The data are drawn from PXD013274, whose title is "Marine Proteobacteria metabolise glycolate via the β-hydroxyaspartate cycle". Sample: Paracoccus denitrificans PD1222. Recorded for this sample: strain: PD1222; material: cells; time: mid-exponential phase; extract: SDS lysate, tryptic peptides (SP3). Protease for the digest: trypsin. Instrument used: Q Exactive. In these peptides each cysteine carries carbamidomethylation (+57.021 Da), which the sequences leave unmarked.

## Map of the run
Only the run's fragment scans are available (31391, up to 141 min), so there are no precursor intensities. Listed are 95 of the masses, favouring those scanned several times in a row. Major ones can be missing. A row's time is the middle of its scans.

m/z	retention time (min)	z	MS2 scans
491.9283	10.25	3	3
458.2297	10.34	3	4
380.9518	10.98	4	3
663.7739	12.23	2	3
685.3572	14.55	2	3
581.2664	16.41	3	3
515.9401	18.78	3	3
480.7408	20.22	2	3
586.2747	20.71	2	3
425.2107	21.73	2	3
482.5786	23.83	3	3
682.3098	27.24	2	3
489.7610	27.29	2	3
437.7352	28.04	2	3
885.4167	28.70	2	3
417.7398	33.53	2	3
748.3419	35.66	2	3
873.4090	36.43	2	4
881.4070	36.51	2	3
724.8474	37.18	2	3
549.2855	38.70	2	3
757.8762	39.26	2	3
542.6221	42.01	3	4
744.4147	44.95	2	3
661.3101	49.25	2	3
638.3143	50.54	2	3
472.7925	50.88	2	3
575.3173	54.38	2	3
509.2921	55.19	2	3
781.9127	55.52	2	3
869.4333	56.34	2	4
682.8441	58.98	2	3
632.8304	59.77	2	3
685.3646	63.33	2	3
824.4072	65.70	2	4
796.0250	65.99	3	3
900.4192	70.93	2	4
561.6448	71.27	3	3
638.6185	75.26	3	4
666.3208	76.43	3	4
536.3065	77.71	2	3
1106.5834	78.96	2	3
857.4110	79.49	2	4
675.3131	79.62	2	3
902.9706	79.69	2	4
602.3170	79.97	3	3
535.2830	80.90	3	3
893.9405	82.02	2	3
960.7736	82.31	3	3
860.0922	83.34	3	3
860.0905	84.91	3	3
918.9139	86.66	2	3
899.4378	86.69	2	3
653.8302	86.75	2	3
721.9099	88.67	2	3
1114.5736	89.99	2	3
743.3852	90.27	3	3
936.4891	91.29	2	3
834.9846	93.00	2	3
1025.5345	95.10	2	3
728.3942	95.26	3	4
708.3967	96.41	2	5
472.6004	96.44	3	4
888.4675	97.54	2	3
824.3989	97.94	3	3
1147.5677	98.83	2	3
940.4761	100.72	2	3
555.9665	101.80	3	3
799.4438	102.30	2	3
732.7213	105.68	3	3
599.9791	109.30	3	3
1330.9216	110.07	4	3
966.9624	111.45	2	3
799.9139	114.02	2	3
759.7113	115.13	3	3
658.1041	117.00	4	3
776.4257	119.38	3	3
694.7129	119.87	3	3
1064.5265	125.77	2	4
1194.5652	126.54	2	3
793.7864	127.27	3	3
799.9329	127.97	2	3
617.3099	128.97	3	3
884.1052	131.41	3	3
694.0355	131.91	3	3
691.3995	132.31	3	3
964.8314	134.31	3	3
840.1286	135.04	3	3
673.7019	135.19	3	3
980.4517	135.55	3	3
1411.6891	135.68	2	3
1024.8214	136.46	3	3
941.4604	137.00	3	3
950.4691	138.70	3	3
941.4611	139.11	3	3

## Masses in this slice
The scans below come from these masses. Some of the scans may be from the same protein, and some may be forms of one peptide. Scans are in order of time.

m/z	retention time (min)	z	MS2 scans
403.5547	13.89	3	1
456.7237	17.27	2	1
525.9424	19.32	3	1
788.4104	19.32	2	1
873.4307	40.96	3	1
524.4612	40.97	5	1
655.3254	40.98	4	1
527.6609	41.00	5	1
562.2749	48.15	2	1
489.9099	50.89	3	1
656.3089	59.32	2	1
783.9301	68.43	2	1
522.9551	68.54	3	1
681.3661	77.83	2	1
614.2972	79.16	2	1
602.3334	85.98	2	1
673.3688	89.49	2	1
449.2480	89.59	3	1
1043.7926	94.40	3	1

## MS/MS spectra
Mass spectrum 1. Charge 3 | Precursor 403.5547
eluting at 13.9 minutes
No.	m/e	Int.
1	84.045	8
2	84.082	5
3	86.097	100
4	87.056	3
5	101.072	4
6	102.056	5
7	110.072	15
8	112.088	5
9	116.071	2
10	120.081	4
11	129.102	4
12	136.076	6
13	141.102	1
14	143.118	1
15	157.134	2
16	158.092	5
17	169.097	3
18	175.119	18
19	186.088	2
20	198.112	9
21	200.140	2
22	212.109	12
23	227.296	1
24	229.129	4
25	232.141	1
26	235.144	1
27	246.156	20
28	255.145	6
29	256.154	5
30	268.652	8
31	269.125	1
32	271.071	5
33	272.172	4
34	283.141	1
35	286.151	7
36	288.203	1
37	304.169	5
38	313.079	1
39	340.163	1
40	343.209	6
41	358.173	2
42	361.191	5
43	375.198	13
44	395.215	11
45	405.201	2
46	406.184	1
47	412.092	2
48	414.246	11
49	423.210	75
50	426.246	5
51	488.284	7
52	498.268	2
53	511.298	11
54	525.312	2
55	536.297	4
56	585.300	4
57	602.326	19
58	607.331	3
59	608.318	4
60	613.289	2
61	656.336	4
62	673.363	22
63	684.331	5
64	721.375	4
Plausible peptides:
1) REHIANIEAR - confident
Protein: Ribonuclease E (rne, A1B6A5)
Annotated peaks: 175.119 (y1) | 246.156 (y2) | 375.198 (y3) | 488.284 (y4) | 602.326 (y5) | 673.363 (y6) | 286.151 (b2) | 423.210 (b3) | 212.109 (b3^2) | 536.297 (b4) | 268.652 (b4^2) | 607.331 (b5) | 304.169 (b5^2) | 721.375 (b6) | 361.191 (b6^2) | 158.092 (y1-NH3) | 229.129 (y2-NH3) | 358.173 (y3-NH3) | 585.300 (y5-NH3) | 656.336 (y6-NH3) | 269.125 (b2-NH3) | 405.201 (b3-H2O) | 406.184 (b3-NH3) | 395.215 (a3) | 186.088 (int. AN) | 84.045 (Imm-E-H2O) | 86.097 (Imm-L/I) | 87.056 (Imm-N) | 102.056 (Imm-E) | 110.072 (Imm-H) | 112.088 (Imm-R-NH3)

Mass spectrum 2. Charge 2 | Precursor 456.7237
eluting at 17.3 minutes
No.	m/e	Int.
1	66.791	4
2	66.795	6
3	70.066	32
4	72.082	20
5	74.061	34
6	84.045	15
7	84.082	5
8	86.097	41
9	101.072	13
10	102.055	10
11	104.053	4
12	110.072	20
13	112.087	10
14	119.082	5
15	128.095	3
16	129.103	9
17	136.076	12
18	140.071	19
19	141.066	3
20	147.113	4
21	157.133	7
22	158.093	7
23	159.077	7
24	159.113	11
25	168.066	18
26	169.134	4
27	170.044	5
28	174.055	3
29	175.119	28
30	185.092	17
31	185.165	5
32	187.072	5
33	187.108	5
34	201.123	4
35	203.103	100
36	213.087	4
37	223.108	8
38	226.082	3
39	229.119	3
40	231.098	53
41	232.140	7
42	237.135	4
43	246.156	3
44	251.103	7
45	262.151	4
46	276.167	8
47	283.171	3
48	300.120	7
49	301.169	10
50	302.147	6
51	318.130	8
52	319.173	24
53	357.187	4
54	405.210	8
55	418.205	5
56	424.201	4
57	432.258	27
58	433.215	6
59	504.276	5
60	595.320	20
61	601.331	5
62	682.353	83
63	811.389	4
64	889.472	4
Plausible peptides:
1) TESYISGR - confident
Protein: Phosphate ABC transporter ATP-binding protein, PhoT family (Pden_4327, A1BA47)
Annotated peaks: 175.119 (y1) | 232.140 (y2) | 319.173 (y3) | 432.258 (y4) | 595.320 (y5) | 682.353 (y6) | 811.389 (y7) | 231.098 (b2) | 318.130 (b3) | 158.093 (y1-NH3) | 302.147 (y3-NH3) | 213.087 (b2-H2O) | 300.120 (b3-H2O) | 74.061 (a1) | 203.103 (a2) | 201.123 (int. IS) | 223.108 (int. SY-CO) | 251.103 (int. SY) | 84.045 (Imm-E-H2O) | 86.097 (Imm-L/I) | 102.055 (Imm-E) | 112.087 (Imm-R-NH3) | 136.076 (Imm-Y)

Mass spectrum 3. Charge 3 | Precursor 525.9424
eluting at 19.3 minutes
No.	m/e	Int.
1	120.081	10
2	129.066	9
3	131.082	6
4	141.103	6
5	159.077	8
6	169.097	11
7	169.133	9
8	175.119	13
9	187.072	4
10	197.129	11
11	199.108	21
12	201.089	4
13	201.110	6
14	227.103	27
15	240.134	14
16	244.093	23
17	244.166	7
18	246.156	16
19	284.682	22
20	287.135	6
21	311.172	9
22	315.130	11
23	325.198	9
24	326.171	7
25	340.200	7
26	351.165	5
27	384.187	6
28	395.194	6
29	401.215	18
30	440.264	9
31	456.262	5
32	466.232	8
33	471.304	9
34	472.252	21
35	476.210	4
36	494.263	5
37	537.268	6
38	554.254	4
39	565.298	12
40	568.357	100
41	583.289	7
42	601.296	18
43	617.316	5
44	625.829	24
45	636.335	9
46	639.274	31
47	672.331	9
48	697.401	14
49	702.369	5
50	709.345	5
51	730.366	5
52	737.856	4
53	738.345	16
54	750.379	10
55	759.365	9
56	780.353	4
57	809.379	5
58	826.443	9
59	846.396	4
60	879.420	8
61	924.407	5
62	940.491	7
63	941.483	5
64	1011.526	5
Plausible peptides:
1) VPEPAAANEEPARPK - confident
Protein: Ribonuclease E (rne, A1B6A5)
Annotated peaks: 244.166 (y2) | 471.304 (y4) | 568.357 (y5) | 284.682 (y5^2) | 697.401 (y6) | 826.443 (y7) | 940.491 (y8) | 1011.526 (y9) | 625.829 (y12^2) | 197.129 (b2) | 326.171 (b3) | 494.263 (b5) | 565.298 (b6) | 636.335 (b7) | 750.379 (b8) | 879.420 (b9) | 340.200 (y6-H2O^2) | 617.316 (y12-NH3^2) | 730.366 (y14-NH3^2) | 169.133 (a2) | 240.134 (int. PAA) | 311.172 (int. PAAA) | 325.198 (int. PAR) | 395.194 (int. PEPA) | 466.232 (int. PEPAA) | 537.268 (int. PEPAAA) | 554.254 (int. PAAANE)
Further peaks fit a co-eluting peptide: GADAVYDDAR [z=2] - 129.066 (b2) | 175.119 (y1) | 244.093 (b3) | 246.156 (y2) | 315.130 (b4) | 476.210 (y4) | 639.274 (y5) | 738.345 (y6) | 809.379 (y7) | 924.407 (y8)

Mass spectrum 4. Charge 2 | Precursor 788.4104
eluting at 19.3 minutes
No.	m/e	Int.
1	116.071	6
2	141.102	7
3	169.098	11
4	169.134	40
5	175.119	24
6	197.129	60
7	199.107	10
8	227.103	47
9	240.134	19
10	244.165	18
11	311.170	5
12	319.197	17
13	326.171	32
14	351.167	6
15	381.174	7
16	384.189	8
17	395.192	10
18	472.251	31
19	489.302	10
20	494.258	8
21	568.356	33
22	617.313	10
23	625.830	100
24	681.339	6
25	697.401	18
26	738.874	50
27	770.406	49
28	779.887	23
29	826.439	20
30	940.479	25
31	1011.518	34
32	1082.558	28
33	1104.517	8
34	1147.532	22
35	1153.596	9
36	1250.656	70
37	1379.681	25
Same neutral mass as scan 3, in a different charge state and at about the same time. Recurring here: scan 3's b5, y2, y5, y6, y7, y8, y9 and y12^2.
Plausible peptides:
1) VPEPAAANEEPARPK - confident
Protein: Ribonuclease E (rne, A1B6A5)
Annotated peaks: 244.165 (y2) | 568.356 (y5) | 697.401 (y6) | 826.439 (y7) | 940.479 (y8) | 1011.518 (y9) | 1082.558 (y10) | 1153.596 (y11) | 1250.656 (y12) | 625.830 (y12^2) | 1379.681 (y13) | 738.874 (y14^2) | 197.129 (b2) | 326.171 (b3) | 494.258 (b5) | 617.313 (y12-NH3^2) | 681.339 (y13-H2O^2) | 169.134 (a2) | 779.887 (p-NH3^2) | 141.102 (int. PA-CO) | 169.098 (int. PA) | 199.107 (int. PE-CO) | 227.103 (int. PE) | 240.134 (int. PAA) | 311.170 (int. PAAA) | 395.192 (int. PEPA)

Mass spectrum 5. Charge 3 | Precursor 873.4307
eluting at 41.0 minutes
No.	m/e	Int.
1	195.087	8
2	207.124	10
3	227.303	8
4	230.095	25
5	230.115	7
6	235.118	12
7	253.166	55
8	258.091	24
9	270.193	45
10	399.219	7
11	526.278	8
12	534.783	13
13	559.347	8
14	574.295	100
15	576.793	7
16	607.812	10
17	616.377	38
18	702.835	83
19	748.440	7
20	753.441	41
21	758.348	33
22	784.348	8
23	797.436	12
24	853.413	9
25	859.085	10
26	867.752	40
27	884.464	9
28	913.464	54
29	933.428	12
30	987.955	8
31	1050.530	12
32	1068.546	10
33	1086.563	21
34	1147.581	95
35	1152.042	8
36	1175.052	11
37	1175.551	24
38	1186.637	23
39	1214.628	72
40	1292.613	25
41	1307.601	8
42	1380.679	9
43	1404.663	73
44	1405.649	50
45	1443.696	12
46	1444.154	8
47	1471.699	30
Plausible peptides:
1) LRPGMLESTTQPCPHCHGTGLIR - confident
Protein: Ribonuclease E (rne, A1B6A5)
Annotated peaks: 616.377 (y6) | 753.441 (y7) | 913.464 (y8) | 1050.530 (y9) | 1147.581 (y10) | 574.295 (y10^2) | 1307.601 (y11) | 1404.663 (y12) | 702.835 (y12^2) | 1175.052 (y21^2) | 270.193 (b2) | 797.436 (b7) | 399.219 (b7^2) | 884.464 (b8) | 1086.563 (b10) | 1214.628 (b11) | 607.812 (b11^2) | 1471.699 (b13) | 853.413 (b15^2) | 933.428 (b16^2) | 758.348 (y13-NH3^2) | 253.166 (b2-NH3) | 1068.546 (b10-H2O) | 534.783 (b10-H2O^2) | 867.752 (p-NH3^3) | 195.087 (int. HG) | 207.124 (int. PH-CO) | 230.095 (int. PC-CO) | 230.115 (int. TQ) | 235.118 (int. PH) | 258.091 (int. PC) | 1175.551 (y21^2+i)

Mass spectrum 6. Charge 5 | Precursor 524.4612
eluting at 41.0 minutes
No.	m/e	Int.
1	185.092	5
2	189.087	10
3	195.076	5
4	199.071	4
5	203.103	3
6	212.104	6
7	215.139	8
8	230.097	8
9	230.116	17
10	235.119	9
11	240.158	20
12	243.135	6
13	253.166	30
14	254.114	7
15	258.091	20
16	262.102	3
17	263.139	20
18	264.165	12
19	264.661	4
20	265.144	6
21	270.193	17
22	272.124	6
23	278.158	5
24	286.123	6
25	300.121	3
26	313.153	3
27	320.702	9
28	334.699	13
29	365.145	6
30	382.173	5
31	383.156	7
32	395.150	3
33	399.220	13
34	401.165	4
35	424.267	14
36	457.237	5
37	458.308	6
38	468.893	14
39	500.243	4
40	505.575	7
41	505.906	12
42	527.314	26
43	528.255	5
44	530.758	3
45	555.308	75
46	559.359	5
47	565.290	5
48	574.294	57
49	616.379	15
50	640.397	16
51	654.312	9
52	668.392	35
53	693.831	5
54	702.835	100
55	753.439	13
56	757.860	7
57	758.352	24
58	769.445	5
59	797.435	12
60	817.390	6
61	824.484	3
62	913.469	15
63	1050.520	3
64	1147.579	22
Same neutral mass as scan 5, at another charge and at about the same time. Shared peaks include scan 5's b7^2, y6, y7, y8, y9, y10, y10^2 and y12^2.
Plausible peptides:
1) LRPGMLESTTQPCPHCHGTGLIR - confident
Protein: Ribonuclease E (rne, A1B6A5)
Annotated peaks: 458.308 (y4) | 559.359 (y5) | 616.379 (y6) | 753.439 (y7) | 913.469 (y8) | 457.237 (y8^2) | 1050.520 (y9) | 1147.579 (y10) | 574.294 (y10^2) | 654.312 (y11^2) | 702.835 (y12^2) | 468.893 (y12^3) | 817.390 (y14^2) | 270.193 (b2) | 424.267 (b4) | 555.308 (b5) | 278.158 (b5^2) | 668.392 (b6) | 334.699 (b6^2) | 797.435 (b7) | 399.220 (b7^2) | 565.290 (y10-H2O^2) | 693.831 (y12-H2O^2) | 757.860 (y13-H2O^2) | 758.352 (y13-NH3^2) | 253.166 (b2-NH3) | 527.314 (a5) | 640.397 (a6) | 769.445 (a7) | 185.092 (int. TT-H2O) | 189.087 (int. ST) | 203.103 (int. TT) | 212.104 (int. TQ-H2O) | 215.139 (int. LE-CO) | 230.097 (int. PC-CO) | 230.116 (int. TQ) | 235.119 (int. PH) | 243.135 (int. LE) | 258.091 (int. PC) | 286.123 (int. PGM) | 395.150 (int. CPH)

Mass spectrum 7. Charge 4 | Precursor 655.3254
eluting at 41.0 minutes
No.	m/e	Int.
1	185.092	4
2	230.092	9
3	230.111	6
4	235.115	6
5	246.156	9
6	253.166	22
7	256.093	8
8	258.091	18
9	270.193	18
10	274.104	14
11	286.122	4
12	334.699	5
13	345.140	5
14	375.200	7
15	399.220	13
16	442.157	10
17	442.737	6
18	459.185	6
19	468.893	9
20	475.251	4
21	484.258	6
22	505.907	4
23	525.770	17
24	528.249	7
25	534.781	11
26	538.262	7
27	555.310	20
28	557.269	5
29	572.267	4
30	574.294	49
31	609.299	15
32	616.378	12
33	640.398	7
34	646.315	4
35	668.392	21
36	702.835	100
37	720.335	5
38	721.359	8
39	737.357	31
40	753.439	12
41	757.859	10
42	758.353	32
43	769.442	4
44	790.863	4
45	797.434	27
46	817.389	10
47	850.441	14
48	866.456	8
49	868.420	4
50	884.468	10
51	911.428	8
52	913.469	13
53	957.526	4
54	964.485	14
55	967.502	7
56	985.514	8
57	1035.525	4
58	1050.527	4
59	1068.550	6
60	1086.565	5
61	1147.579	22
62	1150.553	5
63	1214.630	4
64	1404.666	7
Same neutral mass as scan 5, at another charge and at about the same time. Shared peaks include that scan's y6, y7, y8, y9, y10, y10^2, y12 and y12^2.
Plausible peptides:
1) LRPGMLESTTQPCPHCHGTGLIR - confident
Protein: Ribonuclease E (rne, A1B6A5)
Annotated peaks: 616.378 (y6) | 753.439 (y7) | 913.469 (y8) | 1050.527 (y9) | 525.770 (y9^2) | 1147.579 (y10) | 574.294 (y10^2) | 1404.666 (y12) | 702.835 (y12^2) | 468.893 (y12^3) | 817.389 (y14^2) | 911.428 (y16^2) | 270.193 (b2) | 555.310 (b5) | 668.392 (b6) | 334.699 (b6^2) | 797.434 (b7) | 399.220 (b7^2) | 884.468 (b8) | 442.737 (b8^2) | 985.514 (b9) | 1086.565 (b10) | 1214.630 (b11) | 757.859 (y13-H2O^2) | 758.353 (y13-NH3^2) | 253.166 (b2-NH3) | 866.456 (b8-H2O) | 967.502 (b9-H2O) | 484.258 (b9-H2O^2) | 1068.550 (b10-H2O) | 534.781 (b10-H2O^2) | 640.398 (a6) | 769.442 (a7) | 258.091 (int. PC) | 286.122 (int. PGM) | 528.249 (int. PGMLE)

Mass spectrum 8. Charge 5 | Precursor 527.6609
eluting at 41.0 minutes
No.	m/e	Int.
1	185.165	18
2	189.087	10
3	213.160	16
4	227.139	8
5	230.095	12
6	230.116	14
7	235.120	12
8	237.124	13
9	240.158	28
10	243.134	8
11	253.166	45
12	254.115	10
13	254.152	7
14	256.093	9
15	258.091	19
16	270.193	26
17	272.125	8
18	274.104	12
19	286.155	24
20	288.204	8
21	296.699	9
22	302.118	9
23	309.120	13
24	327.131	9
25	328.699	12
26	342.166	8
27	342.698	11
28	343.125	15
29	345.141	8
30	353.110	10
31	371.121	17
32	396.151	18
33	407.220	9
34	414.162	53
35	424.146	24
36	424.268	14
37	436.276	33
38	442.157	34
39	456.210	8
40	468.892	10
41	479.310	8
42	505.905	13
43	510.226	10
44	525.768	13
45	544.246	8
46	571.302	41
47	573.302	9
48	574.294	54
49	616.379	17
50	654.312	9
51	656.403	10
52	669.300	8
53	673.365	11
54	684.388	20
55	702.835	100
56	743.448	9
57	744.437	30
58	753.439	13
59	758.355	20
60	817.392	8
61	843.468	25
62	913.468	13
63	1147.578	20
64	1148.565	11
Against scan 7, this peptide measures about 16.00 Da heavier. The peaks in common include that scan's y7, y8, y9^2, y10, y10^2, y12^2, y12^3 and y14^2. Moved by the same mass, divided by the ion's charge: scan 7's b5 to 571.302, b6 to 684.388, b6^2 to 342.698, b7^2 to 407.220.
Plausible peptides:
1) LRPGM[Oxidation]LESTTQPCPHCHGTGLIR - confident
Protein: Ribonuclease E (rne, A1B6A5)
Annotated peaks: 288.204 (y2) | 616.379 (y6) | 753.439 (y7) | 913.468 (y8) | 525.768 (y9^2) | 1147.578 (y10) | 574.294 (y10^2) | 654.312 (y11^2) | 702.835 (y12^2) | 468.892 (y12^3) | 817.392 (y14^2) | 270.193 (b2) | 424.268 (b4) | 571.302 (b5) | 286.155 (b5^2) | 684.388 (b6) | 342.698 (b6^2) | 407.220 (b7^2) | 758.355 (y13-NH3^2) | 253.166 (b2-NH3) | 189.087 (int. ST) | 230.095 (int. PC-CO) | 230.116 (int. TQ) | 235.120 (int. PH) | 243.134 (int. LE) | 258.091 (int. PC) | 302.118 (int. PGM[Oxidation]) | 544.246 (int. PGM[Oxidation]LE)

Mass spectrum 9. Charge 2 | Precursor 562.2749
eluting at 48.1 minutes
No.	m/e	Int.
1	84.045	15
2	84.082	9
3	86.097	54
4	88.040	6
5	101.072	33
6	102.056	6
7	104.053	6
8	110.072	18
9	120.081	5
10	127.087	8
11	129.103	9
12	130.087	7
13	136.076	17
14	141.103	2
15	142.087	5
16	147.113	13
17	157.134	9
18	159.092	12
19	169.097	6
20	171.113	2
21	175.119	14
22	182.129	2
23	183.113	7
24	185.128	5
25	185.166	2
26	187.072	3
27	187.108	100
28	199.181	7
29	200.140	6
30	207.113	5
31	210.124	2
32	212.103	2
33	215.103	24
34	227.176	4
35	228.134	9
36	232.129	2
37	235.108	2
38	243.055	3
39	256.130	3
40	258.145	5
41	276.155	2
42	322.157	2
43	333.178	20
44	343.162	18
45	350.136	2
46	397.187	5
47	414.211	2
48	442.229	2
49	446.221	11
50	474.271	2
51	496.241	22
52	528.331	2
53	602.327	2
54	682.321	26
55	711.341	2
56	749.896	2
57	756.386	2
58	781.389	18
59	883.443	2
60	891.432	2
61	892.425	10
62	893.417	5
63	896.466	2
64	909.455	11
Plausible peptides:
1) DVQVWYGEK - confident
Protein: Phosphate ABC transporter ATP-binding protein, PhoT family (Pden_4327, A1BA47)
Annotated peaks: 147.113 (y1) | 276.155 (y2) | 333.178 (y3) | 496.241 (y4) | 682.321 (y5) | 781.389 (y6) | 909.455 (y7) | 215.103 (b2) | 343.162 (b3) | 442.229 (b4) | 129.103 (y1-H2O) | 130.087 (y1-NH3) | 258.145 (y2-H2O) | 891.432 (y7-H2O) | 892.425 (y7-NH3) | 446.221 (y7-H2O^2) | 88.040 (a1) | 187.108 (a2) | 187.072 (int. GE) | 200.140 (int. VQ-CO) | 228.134 (int. VQ) | 350.136 (int. YGE) | 414.211 (int. QVW) | 84.045 (Imm-E-H2O) | 84.082 (Imm-K-NH3) | 101.072 (Imm-Q) | 102.056 (Imm-E) | 136.076 (Imm-Y) | 159.092 (Imm-W)

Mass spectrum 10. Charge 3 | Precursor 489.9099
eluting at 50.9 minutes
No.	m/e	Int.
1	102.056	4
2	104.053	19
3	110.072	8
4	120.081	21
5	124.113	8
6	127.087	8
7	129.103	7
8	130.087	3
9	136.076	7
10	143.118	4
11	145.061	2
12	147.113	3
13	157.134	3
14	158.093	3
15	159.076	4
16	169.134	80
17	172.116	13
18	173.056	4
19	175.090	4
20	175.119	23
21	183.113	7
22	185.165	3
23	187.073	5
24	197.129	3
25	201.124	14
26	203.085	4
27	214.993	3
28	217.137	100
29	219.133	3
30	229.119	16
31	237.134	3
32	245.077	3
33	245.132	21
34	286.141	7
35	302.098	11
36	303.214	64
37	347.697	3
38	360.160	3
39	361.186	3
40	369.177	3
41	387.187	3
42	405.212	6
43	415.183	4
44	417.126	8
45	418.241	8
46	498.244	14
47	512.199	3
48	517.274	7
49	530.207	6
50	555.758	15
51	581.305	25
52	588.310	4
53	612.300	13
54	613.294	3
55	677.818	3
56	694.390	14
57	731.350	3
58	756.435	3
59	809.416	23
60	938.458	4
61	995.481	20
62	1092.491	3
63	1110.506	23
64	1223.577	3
Plausible peptides:
1) IMLDGEDIYDKR - confident
Protein: Phosphate ABC transporter ATP-binding protein, PhoT family (Pden_4327, A1BA47)
Annotated peaks: 175.119 (y1) | 303.214 (y2) | 418.241 (y3) | 581.305 (y4) | 694.390 (y5) | 347.697 (y5^2) | 809.416 (y6) | 405.212 (y6^2) | 938.458 (y7) | 995.481 (y8) | 498.244 (y8^2) | 1110.506 (y9) | 555.758 (y9^2) | 612.300 (y10^2) | 677.818 (y11^2) | 245.132 (b2) | 158.093 (y1-NH3) | 1092.491 (y9-H2O) | 217.137 (a2) | 145.061 (int. DG-CO) | 159.076 (int. GE-CO) | 173.056 (int. DG) | 187.073 (int. GE) | 201.124 (int. LD-CO) | 229.119 (int. LD) | 245.077 (int. ED) | 286.141 (int. LDG) | 302.098 (int. DGE) | 360.160 (int. MLD) | 415.183 (int. LDGE) | 417.126 (int. DGED) | 102.056 (Imm-E) | 104.053 (Imm-M) | 136.076 (Imm-Y)

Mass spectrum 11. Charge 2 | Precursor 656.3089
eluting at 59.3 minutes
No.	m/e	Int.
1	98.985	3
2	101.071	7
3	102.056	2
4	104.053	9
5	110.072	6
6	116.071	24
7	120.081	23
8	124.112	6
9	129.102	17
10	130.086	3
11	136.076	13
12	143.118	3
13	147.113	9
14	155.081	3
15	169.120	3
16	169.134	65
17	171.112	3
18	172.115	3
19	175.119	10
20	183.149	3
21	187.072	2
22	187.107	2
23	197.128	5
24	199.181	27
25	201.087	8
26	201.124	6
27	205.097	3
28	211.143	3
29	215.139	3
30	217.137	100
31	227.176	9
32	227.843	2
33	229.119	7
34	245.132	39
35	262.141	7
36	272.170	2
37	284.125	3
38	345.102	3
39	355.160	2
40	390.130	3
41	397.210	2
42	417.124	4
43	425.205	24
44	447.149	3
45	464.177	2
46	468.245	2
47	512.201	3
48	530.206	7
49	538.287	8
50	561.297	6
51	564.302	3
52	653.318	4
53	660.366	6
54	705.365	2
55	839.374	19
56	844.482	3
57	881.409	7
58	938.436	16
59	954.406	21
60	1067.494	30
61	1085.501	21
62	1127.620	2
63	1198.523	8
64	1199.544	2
Compared with scan 10, the neutral mass is about 156.10 Da lighter. The peaks in common include scan 10's b2. Shifted by that mass: that scan's y2 to 147.113 (y1 here), y3 to 262.141 (y2 here), y4 to 425.205 (y3 here), y5 to 538.287 (y4 here), y6 to 653.318 (y5 here).
Plausible peptides:
1) IMLDGEDIYDK - confident
Protein: Phosphate ABC transporter ATP-binding protein, PhoT family (Pden_4327, A1BA47)
Annotated peaks: 147.113 (y1) | 262.141 (y2) | 425.205 (y3) | 538.287 (y4) | 653.318 (y5) | 839.374 (y7) | 954.406 (y8) | 1067.494 (y9) | 1198.523 (y10) | 245.132 (b2) | 129.102 (y1-H2O) | 130.086 (y1-NH3) | 217.137 (a2) | 187.072 (int. GE) | 201.124 (int. LD-CO) | 229.119 (int. LD) | 417.124 (int. DGED) | 102.056 (Imm-E) | 104.053 (Imm-M) | 136.076 (Imm-Y)

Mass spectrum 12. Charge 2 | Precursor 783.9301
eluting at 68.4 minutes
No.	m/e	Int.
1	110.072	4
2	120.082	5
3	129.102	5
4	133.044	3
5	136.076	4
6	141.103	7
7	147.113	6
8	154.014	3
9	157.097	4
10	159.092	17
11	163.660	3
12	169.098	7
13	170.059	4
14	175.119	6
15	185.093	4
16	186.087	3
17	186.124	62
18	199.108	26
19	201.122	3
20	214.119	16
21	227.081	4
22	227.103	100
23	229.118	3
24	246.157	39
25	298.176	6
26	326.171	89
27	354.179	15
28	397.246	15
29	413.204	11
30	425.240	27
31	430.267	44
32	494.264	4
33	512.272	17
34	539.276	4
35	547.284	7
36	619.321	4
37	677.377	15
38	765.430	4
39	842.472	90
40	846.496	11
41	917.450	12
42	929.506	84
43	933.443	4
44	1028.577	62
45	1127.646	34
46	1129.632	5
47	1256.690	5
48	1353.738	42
Plausible peptides:
1) NVPEVVSPVVSVDAR - confident
Protein: Ribonuclease E (rne, A1B6A5)
Annotated peaks: 175.119 (y1) | 246.157 (y2) | 547.284 (y5) | 842.472 (y8) | 929.506 (y9) | 1028.577 (y10) | 1127.646 (y11) | 1256.690 (y12) | 1353.738 (y13) | 677.377 (y13^2) | 214.119 (b2) | 539.276 (b5) | 186.124 (a2) | 157.097 (int. SP-CO) | 185.093 (int. SP) | 199.108 (int. PE-CO) | 201.122 (int. EV-CO) | 227.103 (int. PE) | 229.118 (int. EV) | 326.171 (int. VPE) | 425.240 (int. VPEV) | 512.272 (int. PEVVS)

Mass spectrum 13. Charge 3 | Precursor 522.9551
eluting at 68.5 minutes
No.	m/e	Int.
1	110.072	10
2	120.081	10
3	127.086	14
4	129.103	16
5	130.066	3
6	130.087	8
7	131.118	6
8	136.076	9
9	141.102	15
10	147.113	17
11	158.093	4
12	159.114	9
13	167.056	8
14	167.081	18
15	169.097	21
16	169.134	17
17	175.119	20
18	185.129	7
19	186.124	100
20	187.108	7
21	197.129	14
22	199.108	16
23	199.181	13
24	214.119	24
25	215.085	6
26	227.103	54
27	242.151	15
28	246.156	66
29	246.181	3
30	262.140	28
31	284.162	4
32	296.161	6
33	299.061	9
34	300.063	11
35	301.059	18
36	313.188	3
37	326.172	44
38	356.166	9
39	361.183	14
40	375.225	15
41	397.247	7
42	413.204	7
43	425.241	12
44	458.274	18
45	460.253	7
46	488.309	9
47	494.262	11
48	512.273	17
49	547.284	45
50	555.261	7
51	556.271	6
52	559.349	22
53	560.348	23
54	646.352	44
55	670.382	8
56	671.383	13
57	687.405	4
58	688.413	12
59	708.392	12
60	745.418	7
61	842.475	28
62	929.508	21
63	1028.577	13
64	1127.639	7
Same neutral mass as scan 12, at another charge and at about the same time. The peaks in common include that scan's b2, y1, y2, y5, y8, y9, y10 and y11.
Plausible peptides:
1) NVPEVVSPVVSVDAR - confident
Protein: Ribonuclease E (rne, A1B6A5)
Annotated peaks: 175.119 (y1) | 246.156 (y2) | 361.183 (y3) | 460.253 (y4) | 547.284 (y5) | 646.352 (y6) | 745.418 (y7) | 842.475 (y8) | 929.508 (y9) | 1028.577 (y10) | 1127.639 (y11) | 214.119 (b2) | 158.093 (y1-NH3) | 186.124 (a2) | 284.162 (int. VSP) | 326.172 (int. VPE) | 425.241 (int. VPEV) | 512.273 (int. PEVVS)

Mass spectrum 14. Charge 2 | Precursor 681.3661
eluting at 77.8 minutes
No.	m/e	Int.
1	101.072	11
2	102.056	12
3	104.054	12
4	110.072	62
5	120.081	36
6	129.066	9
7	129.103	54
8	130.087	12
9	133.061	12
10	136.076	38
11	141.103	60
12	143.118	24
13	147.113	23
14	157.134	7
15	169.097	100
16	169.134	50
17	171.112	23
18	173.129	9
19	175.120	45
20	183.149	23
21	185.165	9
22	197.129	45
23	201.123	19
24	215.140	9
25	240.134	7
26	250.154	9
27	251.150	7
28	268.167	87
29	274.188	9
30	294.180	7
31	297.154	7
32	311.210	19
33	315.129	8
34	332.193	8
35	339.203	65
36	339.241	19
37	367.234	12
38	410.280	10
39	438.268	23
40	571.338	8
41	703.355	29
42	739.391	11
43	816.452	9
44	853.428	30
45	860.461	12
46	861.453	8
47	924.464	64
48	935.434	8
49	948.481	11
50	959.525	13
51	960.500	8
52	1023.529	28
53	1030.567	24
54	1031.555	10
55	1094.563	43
Plausible peptides:
1) APVAVANFLM[Oxidation]NAK - confident
Protein: Ribonuclease E (rne, A1B6A5)
Annotated peaks: 147.113 (y1) | 332.193 (y3) | 739.391 (y6) | 853.428 (y7) | 924.464 (y8) | 1023.529 (y9) | 1094.563 (y10) | 169.097 (b2) | 268.167 (b3) | 339.203 (b4) | 438.268 (b5) | 129.103 (y1-H2O) | 130.087 (y1-NH3) | 201.123 (y2-NH3) | 860.461 (y8-CH4SO) | 1030.567 (y10-CH4SO) | 250.154 (b3-H2O) | 141.103 (a2) | 311.210 (a4) | 410.280 (a5) | 143.118 (int. VA-CO) | 169.134 (int. PV-CO) | 171.112 (int. VA) | 197.129 (int. PV) | 367.234 (int. PVAV) | 104.054 (Imm-M) | 120.081 (Imm-F)

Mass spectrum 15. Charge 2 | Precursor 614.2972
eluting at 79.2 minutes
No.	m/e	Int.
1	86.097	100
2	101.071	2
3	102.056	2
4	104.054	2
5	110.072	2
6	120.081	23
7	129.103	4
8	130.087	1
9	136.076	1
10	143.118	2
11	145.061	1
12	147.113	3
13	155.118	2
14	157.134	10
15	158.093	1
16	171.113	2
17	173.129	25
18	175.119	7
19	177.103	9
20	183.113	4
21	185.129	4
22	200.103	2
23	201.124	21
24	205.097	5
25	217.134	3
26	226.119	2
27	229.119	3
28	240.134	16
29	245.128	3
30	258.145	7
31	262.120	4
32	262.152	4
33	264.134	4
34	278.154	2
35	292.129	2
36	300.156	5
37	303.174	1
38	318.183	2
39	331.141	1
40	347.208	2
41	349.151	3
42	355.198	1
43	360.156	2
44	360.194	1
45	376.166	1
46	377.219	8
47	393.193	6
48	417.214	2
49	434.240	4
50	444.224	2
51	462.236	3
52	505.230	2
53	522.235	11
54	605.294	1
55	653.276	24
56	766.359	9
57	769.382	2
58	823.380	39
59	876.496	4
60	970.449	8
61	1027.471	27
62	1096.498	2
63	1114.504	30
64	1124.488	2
Plausible peptides:
1) ISGFGLMEMSR - confident
Protein: Ribonuclease E (rne, A1B6A5)
Annotated peaks: 175.119 (y1) | 262.152 (y2) | 393.193 (y3) | 522.235 (y4) | 653.276 (y5) | 766.359 (y6) | 823.380 (y7) | 970.449 (y8) | 1027.471 (y9) | 1114.504 (y10) | 201.124 (b2) | 258.145 (b3) | 462.236 (b5) | 158.093 (y1-NH3) | 245.128 (y2-NH3) | 376.166 (y3-NH3) | 505.230 (y9-H2O^2) | 1096.498 (y10-H2O) | 183.113 (b2-H2O) | 240.134 (b3-H2O) | 444.224 (b5-H2O) | 173.129 (a2) | 434.240 (a5) | 605.294 (p-H2O^2) | 143.118 (int. GL-CO) | 145.061 (int. SG) | 171.113 (int. GL) | 177.103 (int. GF-CO) | 205.097 (int. GF) | 262.120 (int. GFG) | 292.129 (int. SGF) | 318.183 (int. FGL) | 349.151 (int. SGFG) | 86.097 (Imm-L/I) | 102.056 (Imm-E) | 104.054 (Imm-M) | 120.081 (Imm-F)

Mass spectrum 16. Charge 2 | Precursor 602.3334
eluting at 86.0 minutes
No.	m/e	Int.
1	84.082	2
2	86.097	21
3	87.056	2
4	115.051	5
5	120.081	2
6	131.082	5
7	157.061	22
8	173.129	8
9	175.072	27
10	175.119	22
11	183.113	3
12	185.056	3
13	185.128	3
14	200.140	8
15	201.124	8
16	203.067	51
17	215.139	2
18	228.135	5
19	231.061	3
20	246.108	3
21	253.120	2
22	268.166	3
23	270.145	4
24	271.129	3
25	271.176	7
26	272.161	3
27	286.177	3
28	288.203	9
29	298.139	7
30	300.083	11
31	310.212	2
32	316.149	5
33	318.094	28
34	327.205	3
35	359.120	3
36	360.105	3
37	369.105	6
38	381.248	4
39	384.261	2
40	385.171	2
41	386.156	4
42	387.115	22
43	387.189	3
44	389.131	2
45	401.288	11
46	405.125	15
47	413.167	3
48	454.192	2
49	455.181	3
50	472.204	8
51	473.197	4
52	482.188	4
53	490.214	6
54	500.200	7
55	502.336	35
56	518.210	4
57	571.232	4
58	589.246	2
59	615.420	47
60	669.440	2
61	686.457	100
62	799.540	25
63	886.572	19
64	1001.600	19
Plausible peptides:
1) SDDSLALTILR - confident
Protein: Ribonuclease E (rne, A1B6A5)
Annotated peaks: 175.119 (y1) | 288.203 (y2) | 401.288 (y3) | 502.336 (y4) | 615.420 (y5) | 686.457 (y6) | 799.540 (y7) | 886.572 (y8) | 1001.600 (y9) | 203.067 (b2) | 318.094 (b3) | 405.125 (b4) | 518.210 (b5) | 589.246 (b6) | 271.176 (y2-NH3) | 384.261 (y3-NH3) | 185.056 (b2-H2O) | 300.083 (b3-H2O) | 387.115 (b4-H2O) | 500.200 (b5-H2O) | 571.232 (b6-H2O) | 175.072 (a2) | 490.214 (a5) | 173.129 (int. SL-CO) | 183.113 (int. SL-H2O) | 185.128 (int. LA) | 201.124 (int. SL) | 215.139 (int. LT) | 231.061 (int. DD) | 268.166 (int. ALT-H2O) | 272.161 (int. SLA) | 286.177 (int. ALT) | 298.139 (int. DSL-H2O) | 316.149 (int. DSL) | 387.189 (int. DSLA) | 86.097 (Imm-L/I)

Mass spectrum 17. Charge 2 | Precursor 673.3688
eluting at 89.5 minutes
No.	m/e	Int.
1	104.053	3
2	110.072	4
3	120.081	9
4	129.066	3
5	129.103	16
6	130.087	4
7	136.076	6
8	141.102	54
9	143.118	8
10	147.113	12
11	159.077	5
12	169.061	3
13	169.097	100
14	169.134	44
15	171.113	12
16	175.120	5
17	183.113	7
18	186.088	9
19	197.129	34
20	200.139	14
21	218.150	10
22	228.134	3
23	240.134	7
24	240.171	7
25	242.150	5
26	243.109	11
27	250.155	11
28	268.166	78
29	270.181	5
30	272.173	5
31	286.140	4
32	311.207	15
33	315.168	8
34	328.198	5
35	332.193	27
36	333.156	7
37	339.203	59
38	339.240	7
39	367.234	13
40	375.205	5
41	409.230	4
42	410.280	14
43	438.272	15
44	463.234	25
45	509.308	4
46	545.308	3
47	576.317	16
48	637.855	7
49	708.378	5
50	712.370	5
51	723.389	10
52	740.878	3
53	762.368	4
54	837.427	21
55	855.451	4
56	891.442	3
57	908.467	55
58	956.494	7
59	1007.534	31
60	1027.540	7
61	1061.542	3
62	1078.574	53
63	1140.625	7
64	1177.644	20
Compared with scan 14, the neutral mass is about 15.99 Da lighter. Shared peaks include scan 14's b2, b3, b4, b5, y1 and y3. Shifted by that mass: that scan's y6 to 723.389, y7 to 837.427, y8 to 908.467, y9 to 1007.534, y10 to 1078.574.
Plausible peptides:
1) APVAVANFLMNAK - confident
Protein: Ribonuclease E (rne, A1B6A5)
Annotated peaks: 147.113 (y1) | 218.150 (y2) | 332.193 (y3) | 463.234 (y4) | 576.317 (y5) | 723.389 (y6) | 837.427 (y7) | 908.467 (y8) | 1007.534 (y9) | 1078.574 (y10) | 1177.644 (y11) | 637.855 (y12^2) | 169.097 (b2) | 268.166 (b3) | 339.203 (b4) | 438.272 (b5) | 509.308 (b6) | 129.103 (y1-H2O) | 130.087 (y1-NH3) | 200.139 (y2-H2O) | 315.168 (y3-NH3) | 891.442 (y8-NH3) | 1061.542 (y10-NH3) | 250.155 (b3-H2O) | 141.102 (a2) | 240.171 (a3) | 311.207 (a4) | 410.280 (a5) | 143.118 (int. VA-CO) | 169.134 (int. PV-CO) | 171.113 (int. VA) | 186.088 (int. AN) | 197.129 (int. PV) | 242.150 (int. AVA) | 270.181 (int. VAV) | 333.156 (int. ANF) | 367.234 (int. PVAV) | 375.205 (int. NFL) | 104.053 (Imm-M) | 120.081 (Imm-F)

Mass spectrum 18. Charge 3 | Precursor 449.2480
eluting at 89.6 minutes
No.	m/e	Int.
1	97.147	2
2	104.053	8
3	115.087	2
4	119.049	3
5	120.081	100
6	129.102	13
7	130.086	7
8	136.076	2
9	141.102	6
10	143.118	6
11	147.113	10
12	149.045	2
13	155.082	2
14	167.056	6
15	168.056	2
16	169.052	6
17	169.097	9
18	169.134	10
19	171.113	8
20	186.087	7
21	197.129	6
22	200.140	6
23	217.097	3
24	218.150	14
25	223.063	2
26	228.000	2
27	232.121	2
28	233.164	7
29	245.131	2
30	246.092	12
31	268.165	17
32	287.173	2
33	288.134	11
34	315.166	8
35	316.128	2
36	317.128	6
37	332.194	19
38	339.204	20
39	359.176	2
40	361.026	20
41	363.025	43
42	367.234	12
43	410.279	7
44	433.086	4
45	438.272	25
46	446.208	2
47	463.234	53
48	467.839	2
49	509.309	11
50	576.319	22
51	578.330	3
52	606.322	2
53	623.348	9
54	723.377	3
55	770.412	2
Same neutral mass as scan 17, in a different charge state and at about the same time. Shared peaks include scan 17's b4, b5, b6, y1, y2, y3, y4 and y5.
Plausible peptides:
1) APVAVANFLMNAK - confident
Protein: Ribonuclease E (rne, A1B6A5)
Annotated peaks: 147.113 (y1) | 218.150 (y2) | 332.194 (y3) | 463.234 (y4) | 232.121 (y4^2) | 576.319 (y5) | 169.097 (b2) | 268.165 (b3) | 339.204 (b4) | 438.272 (b5) | 509.309 (b6) | 623.348 (b7) | 770.412 (b8) | 129.102 (y1-H2O) | 130.086 (y1-NH3) | 200.140 (y2-H2O) | 315.166 (y3-NH3) | 446.208 (y4-NH3) | 606.322 (b7-NH3) | 141.102 (a2) | 410.279 (a5) | 143.118 (int. VA-CO) | 169.134 (int. PV-CO) | 171.113 (int. VA) | 186.087 (int. AN) | 197.129 (int. PV) | 245.131 (int. LM) | 246.092 (int. MN) | 317.128 (int. MNA) | 359.176 (int. LMN) | 367.234 (int. PVAV) | 104.053 (Imm-M) | 120.081 (Imm-F)

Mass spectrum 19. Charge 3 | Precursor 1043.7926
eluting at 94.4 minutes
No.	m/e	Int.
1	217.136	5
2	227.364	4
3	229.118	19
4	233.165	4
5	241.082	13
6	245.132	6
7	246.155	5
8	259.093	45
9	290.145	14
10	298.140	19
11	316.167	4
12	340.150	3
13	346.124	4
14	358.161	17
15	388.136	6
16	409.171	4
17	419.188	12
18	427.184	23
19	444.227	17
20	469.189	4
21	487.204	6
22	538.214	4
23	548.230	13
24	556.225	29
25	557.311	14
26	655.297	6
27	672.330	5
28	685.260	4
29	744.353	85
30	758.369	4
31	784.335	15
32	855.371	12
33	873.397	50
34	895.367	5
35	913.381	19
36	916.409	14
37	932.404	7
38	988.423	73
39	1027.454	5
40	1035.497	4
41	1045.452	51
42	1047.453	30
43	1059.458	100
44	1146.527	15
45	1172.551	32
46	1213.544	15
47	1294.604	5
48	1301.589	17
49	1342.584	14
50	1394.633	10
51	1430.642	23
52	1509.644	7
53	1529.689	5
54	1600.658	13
Plausible peptides:
1) LMAQIDDEEPAEEEVEEIADEPVEEDR - confident
Protein: Ribonuclease E (rne, A1B6A5)
Annotated peaks: 290.145 (y2) | 419.188 (y3) | 548.230 (y4) | 744.353 (y6) | 873.397 (y7) | 988.423 (y8) | 1059.458 (y9) | 1172.551 (y10) | 1301.589 (y11) | 1430.642 (y12) | 1529.689 (y13) | 245.132 (b2) | 316.167 (b3) | 444.227 (b4) | 557.311 (b5) | 672.330 (b6) | 916.409 (b8) | 1045.452 (b9) | 1213.544 (b11) | 1342.584 (b12) | 1600.658 (b14) | 217.136 (a2) | 229.118 (int. ID) | 241.082 (int. EE-H2O) | 259.093 (int. EE) | 298.140 (int. EPA) | 340.150 (int. EEV-H2O) | 358.161 (int. EEV) | 388.136 (int. EEE) | 427.184 (int. EEPA) | 487.204 (int. EEEV) | 556.225 (int. PAEEE) | 655.297 (int. PAEEEV)

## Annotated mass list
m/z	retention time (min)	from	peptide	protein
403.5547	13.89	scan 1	REHIANIEAR	rne
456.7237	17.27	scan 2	TESYISGR	Phosphate ABC transporter ATP-binding protein, PhoT family (A1BA47)
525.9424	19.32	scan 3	VPEPAAANEEPARPK	rne
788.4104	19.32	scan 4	VPEPAAANEEPARPK	rne
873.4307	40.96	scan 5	LRPGMLESTTQPCPHCHGTGLIR	rne
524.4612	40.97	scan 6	LRPGMLESTTQPCPHCHGTGLIR	rne
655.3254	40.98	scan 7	LRPGMLESTTQPCPHCHGTGLIR	rne
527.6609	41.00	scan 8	LRPGM[Oxidation]LESTTQPCPHCHGTGLIR	rne
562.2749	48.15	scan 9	DVQVWYGEK	Phosphate ABC transporter ATP-binding protein, PhoT family (A1BA47)
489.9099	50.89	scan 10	IMLDGEDIYDKR	Phosphate ABC transporter ATP-binding protein, PhoT family (A1BA47)
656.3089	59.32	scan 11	IMLDGEDIYDK	Phosphate ABC transporter ATP-binding protein, PhoT family (A1BA47)
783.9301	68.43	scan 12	NVPEVVSPVVSVDAR	rne
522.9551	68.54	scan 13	NVPEVVSPVVSVDAR	rne
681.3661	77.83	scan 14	APVAVANFLM[Oxidation]NAK	rne
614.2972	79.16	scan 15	ISGFGLMEMSR	rne
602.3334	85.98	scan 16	SDDSLALTILR	rne
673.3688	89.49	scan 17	APVAVANFLMNAK	rne
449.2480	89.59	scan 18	APVAVANFLMNAK	rne
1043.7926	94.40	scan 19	LMAQIDDEEPAEEEVEEIADEPVEEDR	rne

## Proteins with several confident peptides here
- Scans 1, 3, 4, 5, 6, 7, 8, 12, 13, 14, 15, 16, 17, 18 and 19: 8 peptides of Ribonuclease E (rne, A1B6A5). These scans cover residues 499-509, 512-545, 563-585, 614-655 and 847-861 of its 869 residues.
- Scans 2, 9, 10 and 11: 4 peptides of Phosphate ABC transporter ATP-binding protein, PhoT family (Pden_4327, A1BA47). These scans cover residues 22-30, 79-90 and 256-263 of its 265 residues.